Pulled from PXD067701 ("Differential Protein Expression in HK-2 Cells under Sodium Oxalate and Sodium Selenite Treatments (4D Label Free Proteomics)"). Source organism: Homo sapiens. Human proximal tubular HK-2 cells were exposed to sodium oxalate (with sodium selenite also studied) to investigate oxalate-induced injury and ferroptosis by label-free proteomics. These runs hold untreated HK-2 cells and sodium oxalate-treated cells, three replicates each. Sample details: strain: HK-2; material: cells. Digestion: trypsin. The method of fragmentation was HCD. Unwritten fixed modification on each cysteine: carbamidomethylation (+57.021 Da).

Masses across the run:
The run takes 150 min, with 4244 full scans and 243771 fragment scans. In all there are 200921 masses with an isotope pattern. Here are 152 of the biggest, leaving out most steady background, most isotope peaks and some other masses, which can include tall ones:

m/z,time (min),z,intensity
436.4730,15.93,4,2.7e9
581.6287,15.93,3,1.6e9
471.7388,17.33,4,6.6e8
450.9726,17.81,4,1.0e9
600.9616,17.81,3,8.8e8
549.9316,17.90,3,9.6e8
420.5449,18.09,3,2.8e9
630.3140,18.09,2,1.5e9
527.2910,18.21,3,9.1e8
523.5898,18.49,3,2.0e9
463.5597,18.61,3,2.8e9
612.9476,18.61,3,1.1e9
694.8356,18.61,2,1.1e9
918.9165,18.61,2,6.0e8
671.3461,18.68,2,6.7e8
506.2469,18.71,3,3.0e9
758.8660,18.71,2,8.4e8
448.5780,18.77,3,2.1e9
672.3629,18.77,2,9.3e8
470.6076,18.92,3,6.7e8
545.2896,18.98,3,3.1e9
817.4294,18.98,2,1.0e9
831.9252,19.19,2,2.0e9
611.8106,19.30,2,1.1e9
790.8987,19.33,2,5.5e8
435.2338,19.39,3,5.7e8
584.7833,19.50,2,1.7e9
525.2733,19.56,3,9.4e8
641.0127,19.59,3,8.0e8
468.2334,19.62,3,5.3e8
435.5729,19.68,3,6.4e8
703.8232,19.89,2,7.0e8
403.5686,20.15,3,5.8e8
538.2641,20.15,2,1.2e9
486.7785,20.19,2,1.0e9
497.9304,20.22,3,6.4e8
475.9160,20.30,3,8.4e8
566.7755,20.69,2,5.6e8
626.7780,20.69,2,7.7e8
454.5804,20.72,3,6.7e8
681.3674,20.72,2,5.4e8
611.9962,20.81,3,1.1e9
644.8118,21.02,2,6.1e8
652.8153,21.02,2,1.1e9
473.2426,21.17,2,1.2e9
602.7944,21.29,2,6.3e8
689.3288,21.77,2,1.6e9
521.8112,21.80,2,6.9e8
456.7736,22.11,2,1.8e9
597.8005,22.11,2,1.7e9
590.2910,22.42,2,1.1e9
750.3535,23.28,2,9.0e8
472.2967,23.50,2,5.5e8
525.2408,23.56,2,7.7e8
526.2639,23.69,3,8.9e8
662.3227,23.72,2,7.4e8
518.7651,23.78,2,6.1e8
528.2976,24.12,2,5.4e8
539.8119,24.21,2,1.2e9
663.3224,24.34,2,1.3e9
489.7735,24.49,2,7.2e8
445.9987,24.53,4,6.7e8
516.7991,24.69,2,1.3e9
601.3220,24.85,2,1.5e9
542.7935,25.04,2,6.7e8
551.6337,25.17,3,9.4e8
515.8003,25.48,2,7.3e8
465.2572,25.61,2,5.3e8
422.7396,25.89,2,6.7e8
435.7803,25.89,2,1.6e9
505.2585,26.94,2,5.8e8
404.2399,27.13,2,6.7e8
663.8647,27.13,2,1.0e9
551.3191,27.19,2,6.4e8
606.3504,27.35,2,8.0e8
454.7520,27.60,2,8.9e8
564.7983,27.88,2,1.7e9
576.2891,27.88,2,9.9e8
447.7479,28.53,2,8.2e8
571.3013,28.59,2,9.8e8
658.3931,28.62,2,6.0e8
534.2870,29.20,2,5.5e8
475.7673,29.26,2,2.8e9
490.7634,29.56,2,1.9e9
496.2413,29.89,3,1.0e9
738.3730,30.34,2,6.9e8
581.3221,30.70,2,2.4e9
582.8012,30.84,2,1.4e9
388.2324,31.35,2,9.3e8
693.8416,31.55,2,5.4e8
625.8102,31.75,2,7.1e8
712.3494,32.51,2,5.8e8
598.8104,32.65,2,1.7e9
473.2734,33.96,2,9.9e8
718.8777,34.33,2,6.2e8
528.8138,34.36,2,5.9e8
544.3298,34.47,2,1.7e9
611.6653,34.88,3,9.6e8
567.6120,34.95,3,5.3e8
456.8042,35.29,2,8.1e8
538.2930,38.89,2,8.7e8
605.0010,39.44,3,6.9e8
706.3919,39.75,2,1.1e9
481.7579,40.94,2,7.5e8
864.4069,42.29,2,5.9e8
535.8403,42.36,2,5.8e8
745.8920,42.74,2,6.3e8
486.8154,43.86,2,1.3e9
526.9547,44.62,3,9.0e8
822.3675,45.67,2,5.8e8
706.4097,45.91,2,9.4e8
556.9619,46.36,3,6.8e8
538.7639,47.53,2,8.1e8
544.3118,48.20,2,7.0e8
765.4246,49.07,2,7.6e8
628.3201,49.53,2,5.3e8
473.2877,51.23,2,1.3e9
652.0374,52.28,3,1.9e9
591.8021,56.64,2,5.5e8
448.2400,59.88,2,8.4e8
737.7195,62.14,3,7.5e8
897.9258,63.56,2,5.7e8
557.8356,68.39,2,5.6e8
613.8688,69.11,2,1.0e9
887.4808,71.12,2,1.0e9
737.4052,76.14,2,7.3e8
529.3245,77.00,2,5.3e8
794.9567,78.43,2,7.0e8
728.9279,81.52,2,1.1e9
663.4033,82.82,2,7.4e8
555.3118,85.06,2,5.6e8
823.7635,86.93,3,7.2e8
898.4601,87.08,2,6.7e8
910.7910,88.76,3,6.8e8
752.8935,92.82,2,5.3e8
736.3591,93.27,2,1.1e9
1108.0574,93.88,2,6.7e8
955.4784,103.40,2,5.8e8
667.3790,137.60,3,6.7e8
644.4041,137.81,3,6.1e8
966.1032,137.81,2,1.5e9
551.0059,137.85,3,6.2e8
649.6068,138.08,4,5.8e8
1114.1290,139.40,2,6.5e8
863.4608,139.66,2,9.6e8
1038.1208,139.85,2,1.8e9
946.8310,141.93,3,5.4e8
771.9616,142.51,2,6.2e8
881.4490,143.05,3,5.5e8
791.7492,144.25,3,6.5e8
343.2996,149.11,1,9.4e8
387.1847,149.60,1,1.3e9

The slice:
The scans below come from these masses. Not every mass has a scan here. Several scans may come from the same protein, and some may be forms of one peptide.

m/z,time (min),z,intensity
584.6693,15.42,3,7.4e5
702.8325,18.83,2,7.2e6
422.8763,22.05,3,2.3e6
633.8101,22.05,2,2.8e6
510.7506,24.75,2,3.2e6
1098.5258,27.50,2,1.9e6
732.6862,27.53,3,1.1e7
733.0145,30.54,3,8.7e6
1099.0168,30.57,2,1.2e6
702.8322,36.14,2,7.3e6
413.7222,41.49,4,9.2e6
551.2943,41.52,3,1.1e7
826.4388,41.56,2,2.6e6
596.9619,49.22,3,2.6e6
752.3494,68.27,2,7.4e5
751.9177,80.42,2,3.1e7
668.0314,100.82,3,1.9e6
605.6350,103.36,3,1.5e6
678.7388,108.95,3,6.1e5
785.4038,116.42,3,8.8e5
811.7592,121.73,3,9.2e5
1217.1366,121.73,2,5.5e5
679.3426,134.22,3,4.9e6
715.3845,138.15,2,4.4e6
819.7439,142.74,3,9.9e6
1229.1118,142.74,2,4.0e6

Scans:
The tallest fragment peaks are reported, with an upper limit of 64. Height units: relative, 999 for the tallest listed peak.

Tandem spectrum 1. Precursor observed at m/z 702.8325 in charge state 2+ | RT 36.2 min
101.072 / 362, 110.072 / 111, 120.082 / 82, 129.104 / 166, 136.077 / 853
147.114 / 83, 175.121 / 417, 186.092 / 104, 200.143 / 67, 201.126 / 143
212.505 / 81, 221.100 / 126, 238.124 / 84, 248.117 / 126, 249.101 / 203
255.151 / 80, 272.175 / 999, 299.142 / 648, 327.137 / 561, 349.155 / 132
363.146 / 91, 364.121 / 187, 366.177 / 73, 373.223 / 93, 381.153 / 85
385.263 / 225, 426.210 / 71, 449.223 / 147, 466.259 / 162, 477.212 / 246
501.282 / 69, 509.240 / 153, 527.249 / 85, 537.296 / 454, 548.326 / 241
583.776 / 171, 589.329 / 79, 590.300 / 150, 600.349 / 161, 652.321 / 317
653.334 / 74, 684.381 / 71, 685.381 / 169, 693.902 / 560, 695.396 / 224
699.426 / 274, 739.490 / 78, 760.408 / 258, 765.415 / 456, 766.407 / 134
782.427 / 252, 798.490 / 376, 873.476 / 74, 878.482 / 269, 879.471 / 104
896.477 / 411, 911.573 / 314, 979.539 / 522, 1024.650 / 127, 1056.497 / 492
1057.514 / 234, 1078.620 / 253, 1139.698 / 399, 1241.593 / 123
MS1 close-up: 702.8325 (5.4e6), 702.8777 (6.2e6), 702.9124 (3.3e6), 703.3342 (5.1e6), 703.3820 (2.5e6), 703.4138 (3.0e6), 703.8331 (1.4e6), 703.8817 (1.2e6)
Proposed peptide: YGQCNSFYIPR
Est. probability: 99%
Source protein: Gremlin-1 (GREM1, O60565) (or a close relative)
Explained peaks:
- imm(Q), 101.072
- imm(F), 120.082
- imm(Y), 136.077
- y1, 175.121
- y2-NH3, 255.151
- y2, 272.175
- b3, 349.155
- y3, 385.263
- y4, 548.326
- y9-H2O 2+, 583.776
- y5, 695.396
- y6, 782.427
- y7, 896.477
- y8, 1056.497
- y10, 1241.593

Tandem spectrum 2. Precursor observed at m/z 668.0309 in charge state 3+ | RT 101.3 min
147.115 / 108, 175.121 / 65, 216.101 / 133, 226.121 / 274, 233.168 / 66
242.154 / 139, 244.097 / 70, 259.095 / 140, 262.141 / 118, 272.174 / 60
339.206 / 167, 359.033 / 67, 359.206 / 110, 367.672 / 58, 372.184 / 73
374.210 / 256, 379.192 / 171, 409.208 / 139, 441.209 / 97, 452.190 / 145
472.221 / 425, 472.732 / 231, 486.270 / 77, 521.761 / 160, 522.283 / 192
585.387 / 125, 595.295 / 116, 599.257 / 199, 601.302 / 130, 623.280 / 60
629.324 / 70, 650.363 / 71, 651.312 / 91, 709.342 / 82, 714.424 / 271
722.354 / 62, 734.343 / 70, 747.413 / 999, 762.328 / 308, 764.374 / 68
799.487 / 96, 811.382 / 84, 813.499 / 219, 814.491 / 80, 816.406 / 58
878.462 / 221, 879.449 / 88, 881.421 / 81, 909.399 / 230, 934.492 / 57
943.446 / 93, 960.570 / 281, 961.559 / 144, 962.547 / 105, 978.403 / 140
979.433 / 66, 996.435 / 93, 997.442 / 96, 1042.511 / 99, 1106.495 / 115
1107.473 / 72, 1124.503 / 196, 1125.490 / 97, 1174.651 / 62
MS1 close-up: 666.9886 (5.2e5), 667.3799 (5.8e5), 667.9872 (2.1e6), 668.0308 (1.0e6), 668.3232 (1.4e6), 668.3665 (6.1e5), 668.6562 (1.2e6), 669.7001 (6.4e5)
Proposed peptide: HSHGPLQADVFVELLSPR
Est. probability: 99%
Source protein: Bromodomain adjacent to zinc finger domain protein 1A (BAZ1A, Q9NRL2)
Explained peaks:
- y1, 175.121
- y2, 272.174
- int(PLQ), 339.206
- y3, 359.206
- b7 2+, 379.192
- b9 2+, 472.221
- b10 2+, 521.761
- y5, 585.387
- b11 2+, 595.295
- b6, 629.324
- b13 2+, 709.342
- y6, 714.424
- b8-NH3, 811.382
- y7, 813.499
- b9, 943.446
- y8, 960.570
- b10, 1042.511
- y10, 1174.651
Further peaks fit a co-eluting peptide: DQAHFYFSQMPQIFDK/3 at m/z 667.99, with y1 147.115, y2 262.141, y3 409.208, b4 452.190, y6 747.413, b6 762.328, b7 909.399

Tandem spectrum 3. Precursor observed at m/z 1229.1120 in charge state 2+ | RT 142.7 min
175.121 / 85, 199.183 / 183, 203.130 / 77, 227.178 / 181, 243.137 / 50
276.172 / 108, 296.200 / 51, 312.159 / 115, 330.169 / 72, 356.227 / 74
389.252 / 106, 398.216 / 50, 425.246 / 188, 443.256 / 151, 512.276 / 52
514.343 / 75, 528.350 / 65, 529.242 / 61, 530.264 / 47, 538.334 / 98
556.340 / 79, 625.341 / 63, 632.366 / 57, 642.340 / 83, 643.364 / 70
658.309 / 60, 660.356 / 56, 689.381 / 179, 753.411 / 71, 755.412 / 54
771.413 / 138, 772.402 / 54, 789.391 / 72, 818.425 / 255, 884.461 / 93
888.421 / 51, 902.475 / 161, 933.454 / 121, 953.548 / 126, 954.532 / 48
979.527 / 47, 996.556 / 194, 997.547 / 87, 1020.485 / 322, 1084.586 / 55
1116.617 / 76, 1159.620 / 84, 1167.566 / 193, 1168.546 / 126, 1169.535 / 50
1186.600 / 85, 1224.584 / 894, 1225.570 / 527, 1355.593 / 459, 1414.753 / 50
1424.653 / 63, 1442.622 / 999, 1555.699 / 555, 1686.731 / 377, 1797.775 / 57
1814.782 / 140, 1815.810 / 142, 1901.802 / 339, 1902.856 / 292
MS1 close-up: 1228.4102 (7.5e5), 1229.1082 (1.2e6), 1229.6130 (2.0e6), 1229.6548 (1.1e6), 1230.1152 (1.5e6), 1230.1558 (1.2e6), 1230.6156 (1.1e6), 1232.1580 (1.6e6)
Proposed peptide: LIESLSQMLSMGFSDEGGWLTR
Est. probability: 99%
Source protein: Sequestosome-1 (SQSTM1, Q13501)
Explained peaks:
- y1, 175.121
- a2, 199.183
- b2, 227.178
- int(IE), 243.137
- y2, 276.172
- int(IES-H2O), 312.159
- int(IES), 330.169
- b3, 356.227
- y3, 389.252
- b4-H2O, 425.246
- b4, 443.256
- b5-H2O, 538.334
- b5, 556.340
- y5, 632.366
- b6, 643.364
- y6, 689.381
- b7-H2O, 753.411
- b7, 771.413
- y7, 818.425
- b8-H2O, 884.461
- b8, 902.475
- y8, 933.454
- b9-H2O, 997.547
- y9, 1020.485
- b10-H2O, 1084.586
- y10, 1167.566
- y11, 1224.584
- y12, 1355.593
- y13-H2O, 1424.653
- y13, 1442.622
- y14, 1555.699
- y16-NH3, 1797.775

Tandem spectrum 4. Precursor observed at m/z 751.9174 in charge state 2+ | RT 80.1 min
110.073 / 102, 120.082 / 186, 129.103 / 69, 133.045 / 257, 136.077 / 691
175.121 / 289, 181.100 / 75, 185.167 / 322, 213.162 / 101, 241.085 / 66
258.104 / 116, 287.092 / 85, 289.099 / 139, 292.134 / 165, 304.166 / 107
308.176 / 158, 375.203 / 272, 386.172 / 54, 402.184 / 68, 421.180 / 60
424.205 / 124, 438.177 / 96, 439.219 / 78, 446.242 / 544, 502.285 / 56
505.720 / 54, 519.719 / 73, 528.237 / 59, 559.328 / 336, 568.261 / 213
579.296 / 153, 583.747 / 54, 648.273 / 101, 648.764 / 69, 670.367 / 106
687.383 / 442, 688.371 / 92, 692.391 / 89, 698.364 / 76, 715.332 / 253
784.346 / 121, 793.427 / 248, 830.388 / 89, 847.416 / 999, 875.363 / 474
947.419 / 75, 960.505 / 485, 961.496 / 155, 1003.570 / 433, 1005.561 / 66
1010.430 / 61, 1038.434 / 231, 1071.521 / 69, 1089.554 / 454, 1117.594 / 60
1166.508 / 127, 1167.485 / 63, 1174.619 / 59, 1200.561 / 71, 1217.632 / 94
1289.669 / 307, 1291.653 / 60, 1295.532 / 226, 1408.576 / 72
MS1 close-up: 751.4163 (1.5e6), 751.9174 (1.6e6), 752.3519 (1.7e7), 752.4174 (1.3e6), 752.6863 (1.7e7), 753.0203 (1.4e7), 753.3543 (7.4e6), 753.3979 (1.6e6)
Proposed peptide: unidentified

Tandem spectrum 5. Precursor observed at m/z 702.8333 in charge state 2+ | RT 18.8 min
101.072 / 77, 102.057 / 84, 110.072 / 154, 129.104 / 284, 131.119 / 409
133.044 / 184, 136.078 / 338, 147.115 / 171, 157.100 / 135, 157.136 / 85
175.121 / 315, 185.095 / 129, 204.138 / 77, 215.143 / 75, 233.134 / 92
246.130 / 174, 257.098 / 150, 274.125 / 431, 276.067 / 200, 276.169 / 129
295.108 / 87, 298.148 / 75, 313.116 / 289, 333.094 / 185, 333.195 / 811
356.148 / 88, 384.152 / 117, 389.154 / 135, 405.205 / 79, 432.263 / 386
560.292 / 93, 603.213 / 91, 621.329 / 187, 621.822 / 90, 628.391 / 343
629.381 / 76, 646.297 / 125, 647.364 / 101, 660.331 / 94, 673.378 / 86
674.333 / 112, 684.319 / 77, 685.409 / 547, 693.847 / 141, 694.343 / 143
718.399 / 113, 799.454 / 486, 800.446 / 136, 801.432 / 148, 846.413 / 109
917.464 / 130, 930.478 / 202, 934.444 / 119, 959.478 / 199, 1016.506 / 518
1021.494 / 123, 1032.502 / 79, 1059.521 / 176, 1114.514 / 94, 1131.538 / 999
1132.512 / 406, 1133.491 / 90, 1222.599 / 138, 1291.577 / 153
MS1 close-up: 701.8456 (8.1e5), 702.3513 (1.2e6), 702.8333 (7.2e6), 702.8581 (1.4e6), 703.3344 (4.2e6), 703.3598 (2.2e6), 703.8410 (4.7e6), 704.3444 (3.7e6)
Proposed peptide: ICDGCNGPVVGTR
Est. probability: 99%
Source protein: Sequestosome-1 (SQSTM1, Q13501)
Explained peaks:
- int(VG-CO), 129.104
- imm(C(cam)), 133.044
- int(VG), 157.100
- y1, 175.121
- a2, 246.130
- b2, 274.125
- int(CD), 276.067
- y2, 276.169
- y3, 333.195
- b3, 389.154
- y4, 432.263
- y6, 628.391
- y12 2+, 646.297
- y7, 685.409
- y8, 799.454
- y9, 959.478
- y10, 1016.506
- y11-NH3, 1114.514
- y11, 1131.538
- y12, 1291.577

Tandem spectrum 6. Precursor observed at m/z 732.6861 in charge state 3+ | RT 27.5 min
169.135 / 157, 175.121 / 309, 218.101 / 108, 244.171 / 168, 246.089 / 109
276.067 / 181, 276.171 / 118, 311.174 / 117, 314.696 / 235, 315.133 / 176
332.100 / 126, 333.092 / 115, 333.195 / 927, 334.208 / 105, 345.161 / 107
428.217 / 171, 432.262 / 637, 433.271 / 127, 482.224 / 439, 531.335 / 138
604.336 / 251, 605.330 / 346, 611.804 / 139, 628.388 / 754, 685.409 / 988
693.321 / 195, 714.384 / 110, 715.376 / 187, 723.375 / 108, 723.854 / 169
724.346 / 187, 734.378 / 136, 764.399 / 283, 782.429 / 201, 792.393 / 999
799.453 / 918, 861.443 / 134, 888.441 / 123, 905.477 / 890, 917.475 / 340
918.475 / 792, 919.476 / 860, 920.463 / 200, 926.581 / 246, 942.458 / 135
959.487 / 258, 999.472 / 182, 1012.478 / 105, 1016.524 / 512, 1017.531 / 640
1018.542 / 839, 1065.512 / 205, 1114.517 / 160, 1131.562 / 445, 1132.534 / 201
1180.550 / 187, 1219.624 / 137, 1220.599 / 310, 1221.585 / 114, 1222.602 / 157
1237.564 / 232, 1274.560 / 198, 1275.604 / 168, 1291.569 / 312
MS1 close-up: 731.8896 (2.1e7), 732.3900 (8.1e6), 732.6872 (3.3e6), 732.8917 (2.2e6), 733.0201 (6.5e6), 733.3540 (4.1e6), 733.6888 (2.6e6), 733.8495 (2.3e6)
Compared with scan 5, the neutral mass is about 791.38 Da heavier. Shared peaks include that scan's y2, y3, y4, y6, y7, y8, y9 and y12. Shifted by that mass: that scan's b2 to 1065.512 (b9 here), b3 to 1180.550 (b10 here).
Proposed peptide: NMVHPNVICDGCNGPVVGTR
Est. probability: 99%
Source protein: Sequestosome-1 (SQSTM1, Q13501)
Explained peaks:
- y1, 175.121
- a2, 218.101
- int(CD), 276.067
- y2, 276.171
- int(PNV), 311.174
- y6 2+, 314.696
- int(CDG), 333.092
- y3, 333.195
- b3, 345.161
- y4, 432.262
- b4, 482.224
- y5, 531.335
- y6, 628.388
- y7, 685.409
- b6, 693.321
- a7, 764.399
- y8-NH3, 782.429
- b7, 792.393
- y8, 799.453
- b8, 905.477
- y9-NH3, 942.458
- y9, 959.487
- y10-NH3, 999.472
- b9, 1065.512
- y11-NH3, 1114.517
- b10, 1180.550
- b11, 1237.564
- y12, 1291.569

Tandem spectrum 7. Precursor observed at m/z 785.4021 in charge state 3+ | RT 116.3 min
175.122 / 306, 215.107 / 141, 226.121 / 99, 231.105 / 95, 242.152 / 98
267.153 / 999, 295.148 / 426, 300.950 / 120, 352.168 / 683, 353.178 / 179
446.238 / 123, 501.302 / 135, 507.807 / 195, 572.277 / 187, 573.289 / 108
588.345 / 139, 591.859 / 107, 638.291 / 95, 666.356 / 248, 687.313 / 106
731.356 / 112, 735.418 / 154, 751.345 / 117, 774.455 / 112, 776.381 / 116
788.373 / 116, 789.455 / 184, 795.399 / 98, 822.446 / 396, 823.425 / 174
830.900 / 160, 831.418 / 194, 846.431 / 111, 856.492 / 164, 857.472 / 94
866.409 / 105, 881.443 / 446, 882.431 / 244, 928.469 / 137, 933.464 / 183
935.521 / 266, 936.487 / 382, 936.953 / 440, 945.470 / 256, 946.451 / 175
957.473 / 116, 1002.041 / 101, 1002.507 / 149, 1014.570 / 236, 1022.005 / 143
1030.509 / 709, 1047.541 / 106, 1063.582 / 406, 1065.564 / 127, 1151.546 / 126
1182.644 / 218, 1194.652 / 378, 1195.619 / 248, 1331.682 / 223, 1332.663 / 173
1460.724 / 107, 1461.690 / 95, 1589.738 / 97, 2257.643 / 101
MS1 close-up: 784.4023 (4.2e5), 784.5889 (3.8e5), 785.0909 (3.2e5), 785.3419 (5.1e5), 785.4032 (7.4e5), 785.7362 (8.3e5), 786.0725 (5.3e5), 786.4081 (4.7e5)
Proposed peptide: FFGLQTAEEHMQLSFTNVVR
Est. probability: 99%
Source protein: Zinc finger MYM-type protein 3 (ZMYM3, Q14202)
Explained peaks:
- y1, 175.122
- int(LQ), 242.152
- a2, 267.153
- b2, 295.148
- b3, 352.168
- int(FGLQ), 446.238
- y5, 588.345
- y11 2+, 666.356
- y6, 735.418
- y13 2+, 795.399
- y7, 822.446
- y14 2+, 830.900
- y15 2+, 881.443
- y8, 935.521
- y16-NH3 2+, 936.953
- y16 2+, 945.470
- y18-NH3 2+, 1022.005
- y18 2+, 1030.509
- y9, 1063.582
- y10, 1194.652
- y11, 1331.682
- y12, 1460.724

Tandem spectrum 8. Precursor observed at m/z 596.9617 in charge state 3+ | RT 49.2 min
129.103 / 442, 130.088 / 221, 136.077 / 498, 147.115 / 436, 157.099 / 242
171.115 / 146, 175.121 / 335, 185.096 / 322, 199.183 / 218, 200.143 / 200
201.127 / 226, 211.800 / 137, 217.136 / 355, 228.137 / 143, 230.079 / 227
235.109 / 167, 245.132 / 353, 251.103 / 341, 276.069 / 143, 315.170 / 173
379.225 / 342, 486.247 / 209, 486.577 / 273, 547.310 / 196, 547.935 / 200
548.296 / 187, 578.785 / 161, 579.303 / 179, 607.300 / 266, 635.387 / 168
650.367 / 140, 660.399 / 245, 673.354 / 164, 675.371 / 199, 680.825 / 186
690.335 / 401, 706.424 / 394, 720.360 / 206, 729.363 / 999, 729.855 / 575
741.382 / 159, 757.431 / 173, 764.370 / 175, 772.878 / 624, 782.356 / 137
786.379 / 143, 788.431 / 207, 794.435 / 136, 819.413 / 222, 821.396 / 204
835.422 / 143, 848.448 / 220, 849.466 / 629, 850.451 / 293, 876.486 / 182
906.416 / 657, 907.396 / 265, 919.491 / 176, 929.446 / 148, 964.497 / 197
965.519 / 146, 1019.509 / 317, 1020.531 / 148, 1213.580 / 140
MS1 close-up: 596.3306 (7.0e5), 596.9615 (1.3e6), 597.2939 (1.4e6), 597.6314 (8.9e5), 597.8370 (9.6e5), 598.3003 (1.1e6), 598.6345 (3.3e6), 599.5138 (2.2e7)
Proposed peptide: FPSPFGHLSEGFSHSR
Est. probability: 99%
Source protein: Sequestosome-1 (SQSTM1, Q13501)
Explained peaks:
- y1, 175.121
- a2, 217.136
- y4-NH3 2+, 235.109
- b2, 245.132
- y4, 486.247
- y13 3+, 486.577
- y15 3+, 547.935
- b11 2+, 578.785
- y11 2+, 607.300
- y12 2+, 680.825
- y6, 690.335
- y13-H2O 2+, 720.360
- y13 2+, 729.363
- b14 2+, 764.370
- y14 2+, 772.878
- y15 2+, 821.396
- y8, 906.416
- y9, 1019.509
- y11, 1213.580

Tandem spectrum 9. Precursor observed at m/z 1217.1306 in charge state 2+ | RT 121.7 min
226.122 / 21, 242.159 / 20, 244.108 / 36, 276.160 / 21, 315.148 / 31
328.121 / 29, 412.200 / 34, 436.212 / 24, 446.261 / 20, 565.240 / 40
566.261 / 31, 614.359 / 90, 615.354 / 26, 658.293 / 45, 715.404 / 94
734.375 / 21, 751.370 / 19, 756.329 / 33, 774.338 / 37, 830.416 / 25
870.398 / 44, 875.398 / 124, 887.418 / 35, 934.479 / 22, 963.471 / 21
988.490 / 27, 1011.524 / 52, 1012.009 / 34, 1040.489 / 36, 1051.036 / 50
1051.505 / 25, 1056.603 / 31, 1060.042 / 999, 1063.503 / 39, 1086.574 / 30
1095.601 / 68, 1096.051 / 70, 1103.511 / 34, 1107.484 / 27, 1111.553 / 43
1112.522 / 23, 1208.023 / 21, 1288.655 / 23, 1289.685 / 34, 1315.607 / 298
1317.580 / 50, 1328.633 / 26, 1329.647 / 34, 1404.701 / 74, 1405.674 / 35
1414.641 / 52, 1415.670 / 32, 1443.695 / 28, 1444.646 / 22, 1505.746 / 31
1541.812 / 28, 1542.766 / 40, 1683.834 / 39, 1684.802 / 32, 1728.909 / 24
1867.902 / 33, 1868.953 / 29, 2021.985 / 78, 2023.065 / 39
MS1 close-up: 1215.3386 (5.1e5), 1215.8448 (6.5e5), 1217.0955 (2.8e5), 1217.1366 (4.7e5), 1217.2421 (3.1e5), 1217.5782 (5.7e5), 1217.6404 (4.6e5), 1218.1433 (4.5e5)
Proposed peptide: GWAPPGPSPSSGALDLLDTPAGLEK
Est. probability: 90%
Source protein: Zinc finger MYM-type protein 3 (ZMYM3, Q14202)
Explained peaks:
- b2, 244.108
- y2, 276.160
- b3, 315.148
- b4, 412.200
- y4, 446.261
- y6, 614.359
- y7, 715.404
- y8, 830.416
- y19 2+, 934.479
- y21 2+, 1011.524
- y22-H2O 2+, 1051.036
- y10, 1056.603
- y22 2+, 1060.042
- y23-H2O 2+, 1086.574

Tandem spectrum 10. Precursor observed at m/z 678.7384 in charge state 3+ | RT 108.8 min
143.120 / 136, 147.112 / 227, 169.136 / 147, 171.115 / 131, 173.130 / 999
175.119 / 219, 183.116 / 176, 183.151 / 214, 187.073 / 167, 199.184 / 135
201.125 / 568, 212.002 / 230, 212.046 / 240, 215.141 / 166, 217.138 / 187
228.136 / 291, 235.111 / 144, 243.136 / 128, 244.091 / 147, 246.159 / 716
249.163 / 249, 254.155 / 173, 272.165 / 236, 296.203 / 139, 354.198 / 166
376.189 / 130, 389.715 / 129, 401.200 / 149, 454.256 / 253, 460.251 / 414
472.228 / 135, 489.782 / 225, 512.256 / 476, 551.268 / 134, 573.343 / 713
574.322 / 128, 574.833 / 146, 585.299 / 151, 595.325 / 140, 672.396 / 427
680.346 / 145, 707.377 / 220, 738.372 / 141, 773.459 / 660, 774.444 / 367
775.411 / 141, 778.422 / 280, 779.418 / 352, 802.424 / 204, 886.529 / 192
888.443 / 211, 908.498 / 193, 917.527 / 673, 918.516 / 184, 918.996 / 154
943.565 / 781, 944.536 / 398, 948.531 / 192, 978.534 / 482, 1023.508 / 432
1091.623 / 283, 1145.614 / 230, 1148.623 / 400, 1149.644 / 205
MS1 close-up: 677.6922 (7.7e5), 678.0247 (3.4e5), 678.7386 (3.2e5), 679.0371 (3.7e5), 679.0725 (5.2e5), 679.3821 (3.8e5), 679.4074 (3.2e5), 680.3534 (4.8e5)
Proposed peptide: SIPRPEVQALGLTVLVDAR
Est. probability: 99%
Source protein: Puratrophin-1 (PLEKHG4, Q58EX7)
Explained peaks:
- int(LG-CO), 143.120
- int(LG), 171.115
- a2, 173.130
- y1, 175.119
- b2-H2O, 183.116
- int(DA), 187.073
- b2, 201.125
- int(LT), 215.141
- int(VQ), 228.136
- y2, 246.159
- b8 2+, 454.256
- y4, 460.251
- y5, 573.343
- b11 2+, 574.833
- y6, 672.396
- y7, 773.459
- y8, 886.529
- y17 2+, 917.527
- y9, 943.565
- b9, 978.534
- b10, 1091.623
- b11, 1148.623

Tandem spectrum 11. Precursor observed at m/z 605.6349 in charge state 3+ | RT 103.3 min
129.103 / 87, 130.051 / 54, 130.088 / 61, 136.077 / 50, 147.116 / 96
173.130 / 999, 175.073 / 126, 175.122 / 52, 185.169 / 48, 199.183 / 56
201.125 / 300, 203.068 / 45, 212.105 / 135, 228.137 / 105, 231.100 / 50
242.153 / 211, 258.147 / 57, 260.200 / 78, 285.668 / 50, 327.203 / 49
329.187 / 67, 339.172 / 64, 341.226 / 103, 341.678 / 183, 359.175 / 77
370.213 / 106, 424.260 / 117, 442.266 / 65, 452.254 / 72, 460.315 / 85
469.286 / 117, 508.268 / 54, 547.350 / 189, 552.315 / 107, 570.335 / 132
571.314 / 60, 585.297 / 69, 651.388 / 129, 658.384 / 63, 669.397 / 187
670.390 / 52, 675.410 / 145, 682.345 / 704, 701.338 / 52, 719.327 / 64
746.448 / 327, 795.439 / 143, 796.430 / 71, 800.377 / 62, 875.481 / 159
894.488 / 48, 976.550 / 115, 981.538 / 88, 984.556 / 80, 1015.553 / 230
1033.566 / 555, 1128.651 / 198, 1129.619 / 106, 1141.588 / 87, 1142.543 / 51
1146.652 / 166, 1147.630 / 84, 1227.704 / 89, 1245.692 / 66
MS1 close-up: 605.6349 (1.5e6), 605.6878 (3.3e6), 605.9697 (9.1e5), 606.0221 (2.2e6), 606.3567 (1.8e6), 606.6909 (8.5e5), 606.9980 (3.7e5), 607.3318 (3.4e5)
Proposed peptide: DSPNFLCSVLPSHWR
Est. probability: 99%
Source protein: Runt-related transcription factor 2 (RUNX2, Q13950) (or a close relative)
Explained peaks:
- a2, 175.073
- y1, 175.122
- b2, 203.068
- y5 2+, 341.678
- y4, 585.297
- y5, 682.345
- b13-NH3 2+, 719.327
- y6, 795.439
- y7, 894.488
- y8, 981.538
- y9, 1141.588

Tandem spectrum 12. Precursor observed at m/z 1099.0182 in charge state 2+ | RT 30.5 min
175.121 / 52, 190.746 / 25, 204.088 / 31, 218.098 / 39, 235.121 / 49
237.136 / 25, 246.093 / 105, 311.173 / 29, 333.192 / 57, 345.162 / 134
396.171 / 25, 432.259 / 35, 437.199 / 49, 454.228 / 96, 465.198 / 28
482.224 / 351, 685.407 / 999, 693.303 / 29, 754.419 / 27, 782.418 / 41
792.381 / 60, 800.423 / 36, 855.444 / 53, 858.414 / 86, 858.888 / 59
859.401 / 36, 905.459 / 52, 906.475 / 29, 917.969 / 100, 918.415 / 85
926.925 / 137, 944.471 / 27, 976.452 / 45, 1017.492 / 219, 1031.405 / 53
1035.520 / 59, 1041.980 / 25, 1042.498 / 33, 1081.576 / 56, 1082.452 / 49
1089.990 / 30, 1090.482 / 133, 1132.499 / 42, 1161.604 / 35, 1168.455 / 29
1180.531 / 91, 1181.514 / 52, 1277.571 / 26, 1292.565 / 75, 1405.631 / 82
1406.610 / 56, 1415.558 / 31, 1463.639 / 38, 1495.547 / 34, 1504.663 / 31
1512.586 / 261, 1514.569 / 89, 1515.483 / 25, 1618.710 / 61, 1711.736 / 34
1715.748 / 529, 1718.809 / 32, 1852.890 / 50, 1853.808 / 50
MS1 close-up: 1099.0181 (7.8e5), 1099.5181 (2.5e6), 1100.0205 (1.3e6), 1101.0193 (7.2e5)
Compared with scan 6, the neutral mass is about 0.99 Da heavier. Shared peaks include that scan's b4, b7, b8, b10, y1, y3, y4 and y7. Shifted by that mass: scan 6's y8 to 800.423.
Proposed peptide: NMVHPNVICDGCN(+0.98)GPVVGTR
Est. probability: 99%
Source protein: Sequestosome-1 (SQSTM1, Q13501)
Explained peaks:
- y1, 175.121
- a2, 218.098
- int(VH), 237.136
- b2, 246.093
- int(PNV), 311.173
- y3, 333.192
- b3, 345.162
- y4, 432.259
- b4-NH3, 465.198
- b4, 482.224
- y7, 685.407
- b6, 693.303
- y8-H2O, 782.418
- b7, 792.381
- y8, 800.423
- b8, 905.459
- y17-NH3 2+, 918.415
- y17 2+, 926.925
- y18 2+, 976.452
- y10, 1017.492
- y19 2+, 1041.980
- precursor-H2O 2+, 1089.990
- precursor-NH3 2+, 1090.482
- y11, 1132.499
- b10, 1180.531
- y13, 1405.631
- b13-NH3, 1495.547
- y14, 1504.663
- b13, 1512.586
- y15, 1618.710

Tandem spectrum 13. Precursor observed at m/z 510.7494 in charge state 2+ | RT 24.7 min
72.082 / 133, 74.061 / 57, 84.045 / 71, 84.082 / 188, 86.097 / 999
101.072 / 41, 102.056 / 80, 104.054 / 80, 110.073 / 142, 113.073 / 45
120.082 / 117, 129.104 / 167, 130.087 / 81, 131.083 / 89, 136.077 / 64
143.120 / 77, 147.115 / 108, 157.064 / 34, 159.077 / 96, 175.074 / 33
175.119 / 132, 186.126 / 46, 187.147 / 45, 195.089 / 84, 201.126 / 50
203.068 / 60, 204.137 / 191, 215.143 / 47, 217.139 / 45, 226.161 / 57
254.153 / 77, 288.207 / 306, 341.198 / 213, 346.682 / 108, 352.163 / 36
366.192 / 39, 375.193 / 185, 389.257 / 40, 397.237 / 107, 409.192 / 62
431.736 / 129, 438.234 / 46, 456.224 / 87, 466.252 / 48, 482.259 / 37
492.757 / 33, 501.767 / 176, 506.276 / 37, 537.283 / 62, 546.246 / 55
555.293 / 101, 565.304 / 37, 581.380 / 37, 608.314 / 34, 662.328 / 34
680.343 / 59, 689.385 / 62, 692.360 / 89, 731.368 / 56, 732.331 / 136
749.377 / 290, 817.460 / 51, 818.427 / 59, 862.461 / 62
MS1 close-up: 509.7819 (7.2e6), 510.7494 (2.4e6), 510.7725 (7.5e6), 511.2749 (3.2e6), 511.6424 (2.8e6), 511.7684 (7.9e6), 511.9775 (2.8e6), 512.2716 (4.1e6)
Compared with scan 3, this peptide measures about 1436.73 Da lighter. Recurring here: that scan's y1, y3, y6 and y7.
Proposed peptide: SDEGGWLTR
Est. probability: 50%
Source protein: Sequestosome-1 (SQSTM1, Q13501), if the peptide is right
Explained peaks:
- imm(T), 74.061
- imm(E-H2O), 84.045
- imm(L/I), 86.097
- imm(E), 102.056
- a2, 175.074
- y1, 175.119
- b2, 203.068
- y3, 389.257
- y6, 689.385
- y7, 818.427

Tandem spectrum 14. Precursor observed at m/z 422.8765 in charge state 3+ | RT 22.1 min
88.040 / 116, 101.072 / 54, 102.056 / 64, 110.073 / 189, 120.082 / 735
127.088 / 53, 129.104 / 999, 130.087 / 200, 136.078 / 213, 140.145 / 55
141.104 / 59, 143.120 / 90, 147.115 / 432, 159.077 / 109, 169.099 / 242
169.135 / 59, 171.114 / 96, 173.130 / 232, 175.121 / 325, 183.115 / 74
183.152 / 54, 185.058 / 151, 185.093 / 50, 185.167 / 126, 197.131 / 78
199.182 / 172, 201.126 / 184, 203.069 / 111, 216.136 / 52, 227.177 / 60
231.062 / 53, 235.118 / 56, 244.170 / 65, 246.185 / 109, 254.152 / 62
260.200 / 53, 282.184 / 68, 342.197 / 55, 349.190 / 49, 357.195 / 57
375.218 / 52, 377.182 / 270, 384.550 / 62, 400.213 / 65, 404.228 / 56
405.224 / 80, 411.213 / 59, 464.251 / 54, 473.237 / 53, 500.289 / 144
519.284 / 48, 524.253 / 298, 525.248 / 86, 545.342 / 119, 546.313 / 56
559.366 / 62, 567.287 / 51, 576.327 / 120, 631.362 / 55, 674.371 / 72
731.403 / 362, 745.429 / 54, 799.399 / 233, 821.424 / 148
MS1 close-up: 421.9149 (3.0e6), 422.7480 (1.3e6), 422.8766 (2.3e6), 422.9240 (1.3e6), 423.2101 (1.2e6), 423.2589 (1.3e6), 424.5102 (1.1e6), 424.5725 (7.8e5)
Proposed peptide: DDSKPSLFSDR
Est. probability: 99%
Source protein: Runt-related transcription factor 2 (RUNX2, Q13950)
Explained peaks:
- a1, 88.040
- imm(F), 120.082
- y1, 175.121
- a2, 203.069
- b2, 231.062
- y3, 377.182
- y7 2+, 411.213
- y4, 524.253
- y10-H2O 2+, 567.287
- y7, 821.424

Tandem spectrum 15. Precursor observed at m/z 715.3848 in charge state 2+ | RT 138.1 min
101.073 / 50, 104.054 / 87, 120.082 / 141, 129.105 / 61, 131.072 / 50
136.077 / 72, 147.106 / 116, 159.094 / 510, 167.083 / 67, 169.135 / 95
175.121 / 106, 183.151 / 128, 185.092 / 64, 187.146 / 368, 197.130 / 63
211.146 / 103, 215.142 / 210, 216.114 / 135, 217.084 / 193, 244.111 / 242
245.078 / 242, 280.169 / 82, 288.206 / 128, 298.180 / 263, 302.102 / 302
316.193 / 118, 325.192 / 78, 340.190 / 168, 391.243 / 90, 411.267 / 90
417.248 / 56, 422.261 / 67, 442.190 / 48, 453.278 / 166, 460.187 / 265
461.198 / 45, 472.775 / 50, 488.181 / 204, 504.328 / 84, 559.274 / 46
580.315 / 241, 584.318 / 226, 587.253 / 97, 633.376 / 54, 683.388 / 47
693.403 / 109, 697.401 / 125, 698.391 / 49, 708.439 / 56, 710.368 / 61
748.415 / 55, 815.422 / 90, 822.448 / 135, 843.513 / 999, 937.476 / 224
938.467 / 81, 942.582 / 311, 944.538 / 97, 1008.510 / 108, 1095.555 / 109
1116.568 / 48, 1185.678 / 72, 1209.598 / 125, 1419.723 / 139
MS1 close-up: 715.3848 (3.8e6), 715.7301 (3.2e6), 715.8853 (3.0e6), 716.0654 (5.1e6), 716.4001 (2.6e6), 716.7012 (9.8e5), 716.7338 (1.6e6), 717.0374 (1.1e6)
Proposed peptide: DEGWVPLEIMIK
Est. probability: 99%
Source protein: Lupus La protein (SSB, P05455)
Explained peaks:
- imm(M), 104.054
- y1-H2O, 129.105
- imm(W), 159.094
- a2, 217.084
- b2, 245.078
- b3, 302.102
- int(PLE), 340.190
- y3, 391.243
- y7 2+, 422.261
- int(PLEI), 453.278
- a4, 460.187
- b4, 488.181
- y4, 504.328
- int(PLEIM), 584.318
- b5, 587.253
- y5, 633.376
- int(PLEIMI), 697.401
- y7, 843.513
- y8, 942.582
- y10, 1185.678

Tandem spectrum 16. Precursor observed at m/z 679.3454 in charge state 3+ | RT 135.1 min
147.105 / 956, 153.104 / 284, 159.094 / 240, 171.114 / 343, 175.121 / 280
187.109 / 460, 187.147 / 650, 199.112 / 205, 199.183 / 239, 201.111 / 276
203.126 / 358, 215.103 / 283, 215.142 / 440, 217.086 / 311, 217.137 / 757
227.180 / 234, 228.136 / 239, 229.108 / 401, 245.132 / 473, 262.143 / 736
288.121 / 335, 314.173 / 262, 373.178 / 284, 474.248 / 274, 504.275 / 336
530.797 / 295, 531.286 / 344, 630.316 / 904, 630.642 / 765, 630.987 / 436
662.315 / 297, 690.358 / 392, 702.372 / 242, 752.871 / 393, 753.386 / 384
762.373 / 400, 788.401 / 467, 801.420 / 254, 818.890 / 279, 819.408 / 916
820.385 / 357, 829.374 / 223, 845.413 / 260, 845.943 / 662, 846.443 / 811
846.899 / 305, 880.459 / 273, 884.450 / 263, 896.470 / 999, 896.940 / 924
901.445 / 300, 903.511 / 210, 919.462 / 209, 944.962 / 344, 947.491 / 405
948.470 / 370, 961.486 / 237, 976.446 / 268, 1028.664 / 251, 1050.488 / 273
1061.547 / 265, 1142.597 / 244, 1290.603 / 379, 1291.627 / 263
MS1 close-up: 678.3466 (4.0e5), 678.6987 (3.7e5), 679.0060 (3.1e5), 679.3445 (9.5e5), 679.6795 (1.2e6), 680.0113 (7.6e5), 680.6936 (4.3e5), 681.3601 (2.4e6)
Proposed peptide: FPTDATLDDIKEWLEDK
Est. probability: 99%
Source protein: Lupus La protein (SSB, P05455)
Explained peaks:
- imm(W), 159.094
- a2, 217.137
- b2, 245.132
- y2, 262.143
- int(TDA), 288.121
- y3-H2O, 373.178
- y7 2+, 474.248
- y4, 504.275
- y8 2+, 530.797
- y16 3+, 630.316
- y5, 690.358
- y11 2+, 702.372
- y12 2+, 752.871
- y13 2+, 788.401
- y6, 819.408
- y16 2+, 944.962
- y7, 947.491
- b9, 976.446
- y10, 1290.603

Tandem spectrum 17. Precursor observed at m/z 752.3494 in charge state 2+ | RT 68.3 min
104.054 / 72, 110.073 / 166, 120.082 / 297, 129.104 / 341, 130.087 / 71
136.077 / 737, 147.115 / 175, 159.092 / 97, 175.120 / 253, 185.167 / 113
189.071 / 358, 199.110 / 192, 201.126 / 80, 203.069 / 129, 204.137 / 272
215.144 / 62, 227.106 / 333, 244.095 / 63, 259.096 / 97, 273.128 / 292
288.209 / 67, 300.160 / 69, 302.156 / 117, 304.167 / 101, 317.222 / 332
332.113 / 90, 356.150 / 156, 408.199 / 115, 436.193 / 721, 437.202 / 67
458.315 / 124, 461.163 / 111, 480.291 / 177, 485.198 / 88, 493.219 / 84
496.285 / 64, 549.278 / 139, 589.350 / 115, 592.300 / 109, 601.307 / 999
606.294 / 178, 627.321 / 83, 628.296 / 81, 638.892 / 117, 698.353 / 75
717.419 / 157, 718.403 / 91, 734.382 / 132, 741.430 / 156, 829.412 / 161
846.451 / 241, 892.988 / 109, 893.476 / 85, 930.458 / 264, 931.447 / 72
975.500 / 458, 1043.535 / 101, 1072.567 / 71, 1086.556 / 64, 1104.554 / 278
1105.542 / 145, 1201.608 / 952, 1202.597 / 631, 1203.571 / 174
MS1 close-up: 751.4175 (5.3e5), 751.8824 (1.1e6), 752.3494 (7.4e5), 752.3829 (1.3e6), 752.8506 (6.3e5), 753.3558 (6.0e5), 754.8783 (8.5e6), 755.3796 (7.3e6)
Proposed peptide: SDEELTMAMSYVK
Est. probability: 90%
Source protein: Sequestosome-1 (SQSTM1, Q13501)
Explained peaks:
- imm(M), 104.054
- y1-H2O, 129.104
- y1-NH3, 130.087
- imm(Y), 136.077
- y1, 147.115
- b2, 203.069
- b3, 332.113
- b4, 461.163
- y4, 496.285
- y5, 627.321
- y6, 698.353
- y7, 829.412
- y8, 930.458
- y9, 1043.535

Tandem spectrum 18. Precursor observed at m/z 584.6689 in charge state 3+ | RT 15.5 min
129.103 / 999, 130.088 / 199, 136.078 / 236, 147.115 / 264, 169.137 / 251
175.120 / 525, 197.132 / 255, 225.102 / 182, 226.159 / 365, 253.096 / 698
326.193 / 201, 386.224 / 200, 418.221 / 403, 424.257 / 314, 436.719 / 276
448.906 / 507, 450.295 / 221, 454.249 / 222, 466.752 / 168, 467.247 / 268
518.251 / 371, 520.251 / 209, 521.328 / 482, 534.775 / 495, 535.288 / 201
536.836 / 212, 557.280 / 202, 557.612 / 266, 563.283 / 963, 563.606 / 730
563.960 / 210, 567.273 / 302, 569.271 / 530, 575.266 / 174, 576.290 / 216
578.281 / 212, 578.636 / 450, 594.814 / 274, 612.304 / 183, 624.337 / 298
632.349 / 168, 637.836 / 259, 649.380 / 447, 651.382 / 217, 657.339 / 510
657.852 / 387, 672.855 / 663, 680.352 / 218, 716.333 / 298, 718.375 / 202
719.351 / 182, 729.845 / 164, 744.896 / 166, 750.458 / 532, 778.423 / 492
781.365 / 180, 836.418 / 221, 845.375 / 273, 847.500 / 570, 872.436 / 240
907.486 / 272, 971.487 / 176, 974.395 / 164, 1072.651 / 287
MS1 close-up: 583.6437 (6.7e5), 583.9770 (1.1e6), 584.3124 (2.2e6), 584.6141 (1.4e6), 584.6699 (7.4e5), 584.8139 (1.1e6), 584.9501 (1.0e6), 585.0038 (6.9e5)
Proposed peptide: DHSVQLPKPVHKPNR
Est. probability: 90%
Source protein: Bromodomain adjacent to zinc finger domain protein 1A (BAZ1A, Q9NRL2)
Explained peaks:
- y1, 175.120
- a2, 225.102
- b2, 253.096
- y5 2+, 326.193
- y3, 386.224
- y7 2+, 424.257
- y9 2+, 536.836
- y5, 651.382
- b6, 680.352
- y13 2+, 750.458
- y7, 847.500
- y9, 1072.651
Further peaks fit a co-eluting peptide: RPAEDM(+15.99)EEEQAFKR/3 at m/z 584.61, with b4 454.249, y4 521.328, b5 569.271, b8 974.395

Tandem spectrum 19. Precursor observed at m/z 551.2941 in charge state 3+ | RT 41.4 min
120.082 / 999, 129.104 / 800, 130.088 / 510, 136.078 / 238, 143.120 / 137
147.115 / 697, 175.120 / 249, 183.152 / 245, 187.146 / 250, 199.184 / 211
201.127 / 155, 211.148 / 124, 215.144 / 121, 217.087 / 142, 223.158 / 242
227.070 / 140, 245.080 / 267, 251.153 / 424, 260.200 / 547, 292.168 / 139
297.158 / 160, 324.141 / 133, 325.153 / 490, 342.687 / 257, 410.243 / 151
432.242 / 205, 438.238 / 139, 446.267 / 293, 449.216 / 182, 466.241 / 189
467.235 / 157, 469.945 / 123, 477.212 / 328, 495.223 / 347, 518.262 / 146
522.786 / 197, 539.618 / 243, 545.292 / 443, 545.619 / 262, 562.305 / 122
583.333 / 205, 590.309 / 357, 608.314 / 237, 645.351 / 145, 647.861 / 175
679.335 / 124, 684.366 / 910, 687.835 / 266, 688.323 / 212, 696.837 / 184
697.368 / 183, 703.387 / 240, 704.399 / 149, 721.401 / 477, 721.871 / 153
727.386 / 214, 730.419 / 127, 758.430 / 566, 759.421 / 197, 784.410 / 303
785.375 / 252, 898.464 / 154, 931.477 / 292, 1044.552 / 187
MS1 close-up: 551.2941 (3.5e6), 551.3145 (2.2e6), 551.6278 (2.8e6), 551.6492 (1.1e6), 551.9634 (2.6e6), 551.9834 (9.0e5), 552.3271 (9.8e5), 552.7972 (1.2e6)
Proposed peptide: EDLHILFSNHGEIK
Est. probability: 99%
Source protein: Lupus La protein (SSB, P05455)
Explained peaks:
- imm(F), 120.082
- y1-H2O, 129.104
- y1-NH3, 130.088
- y1, 147.115
- a2, 217.087
- int(LH-CO), 223.158
- b2-H2O, 227.070
- b2, 245.080
- int(LH), 251.153
- y2, 260.200
- y5 2+, 292.168
- y11 3+, 432.242
- y4, 446.267
- y8 2+, 466.241
- b4-H2O, 477.212
- b4, 495.223
- y9 2+, 522.786
- precursor-H2O 3+, 545.292
- precursor-NH3 3+, 545.619
- y5, 583.333
- b5-H2O, 590.309
- b5, 608.314
- y11 2+, 647.861
- b12-H2O 2+, 687.835
- b12-NH3 2+, 688.323
- b12 2+, 696.837
- y6, 697.368
- b6-H2O, 703.387
- y12 2+, 704.399
- b6, 721.401
- y7, 784.410
- y8, 931.477
- y9, 1044.552

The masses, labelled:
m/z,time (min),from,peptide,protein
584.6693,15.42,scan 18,DHSVQLPKPVHKPNR,BAZ1A
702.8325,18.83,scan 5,ICDGCNGPVVGTR,SQSTM1
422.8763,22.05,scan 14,DDSKPSLFSDR,RUNX2
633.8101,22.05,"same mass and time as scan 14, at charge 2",DDSKPSLFSDR,RUNX2
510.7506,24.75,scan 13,SDEGGWLTR (uncertain),"SQSTM1, if the peptide is right"
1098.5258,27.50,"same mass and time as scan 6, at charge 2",NMVHPNVICDGCNGPVVGTR,SQSTM1
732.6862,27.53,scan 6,NMVHPNVICDGCNGPVVGTR,SQSTM1
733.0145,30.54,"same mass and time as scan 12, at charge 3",NMVHPNVICDGCN(+0.98)GPVVGTR,SQSTM1
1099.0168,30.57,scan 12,NMVHPNVICDGCN(+0.98)GPVVGTR,SQSTM1
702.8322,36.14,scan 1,YGQCNSFYIPR,GREM1 (or a close relative)
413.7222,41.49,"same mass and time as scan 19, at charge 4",EDLHILFSNHGEIK,SSB
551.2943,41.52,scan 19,EDLHILFSNHGEIK,SSB
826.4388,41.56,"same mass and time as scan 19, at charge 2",EDLHILFSNHGEIK,SSB
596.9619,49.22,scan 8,FPSPFGHLSEGFSHSR,SQSTM1
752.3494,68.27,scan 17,SDEELTMAMSYVK,SQSTM1
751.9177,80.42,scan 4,unassigned,-
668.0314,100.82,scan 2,HSHGPLQADVFVELLSPR,BAZ1A
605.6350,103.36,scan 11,DSPNFLCSVLPSHWR,RUNX2 (or a close relative)
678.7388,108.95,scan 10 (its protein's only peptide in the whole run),SIPRPEVQALGLTVLVDAR,PLEKHG4 (rests on one peptide)
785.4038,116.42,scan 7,FFGLQTAEEHMQLSFTNVVR,ZMYM3
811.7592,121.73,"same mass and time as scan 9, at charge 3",GWAPPGPSPSSGALDLLDTPAGLEK,ZMYM3
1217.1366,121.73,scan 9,GWAPPGPSPSSGALDLLDTPAGLEK,ZMYM3
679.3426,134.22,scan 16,FPTDATLDDIKEWLEDK,SSB
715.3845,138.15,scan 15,DEGWVPLEIMIK,SSB
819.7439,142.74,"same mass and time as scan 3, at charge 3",LIESLSQMLSMGFSDEGGWLTR,SQSTM1
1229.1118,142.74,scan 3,LIESLSQMLSMGFSDEGGWLTR,SQSTM1

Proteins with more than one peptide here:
- Scans 2 and 18: 2 peptides of Bromodomain adjacent to zinc finger domain protein 1A (BAZ1A, Q9NRL2). These scans cover residues 877-891 and 1338-1355 of its 1556 residues.
- Scans 3, 5, 6, 8, 12 and 17: 5 peptides of Sequestosome-1 (SQSTM1, Q13501). These scans cover residues 79-91, 120-139, 168-183 and 394-415 of its 440 residues. Scan 13 may belong here too.
- Scans 7 and 9: 2 peptides of Zinc finger MYM-type protein 3 (ZMYM3, Q14202). These scans cover residues 44-68 and 1219-1238 of its 1370 residues.
- Scans 11 and 14: 2 peptides of Runt-related transcription factor 2 (RUNX2, Q13950). These scans cover residues 117-131 and 235-245 of its 521 residues. 1 of the peptides could also come from a close relative.
- Scans 15, 16 and 19: 3 peptides of Lupus La protein (SSB, P05455). These scans cover residues 43-54, 118-134 and 247-260 of its 408 residues.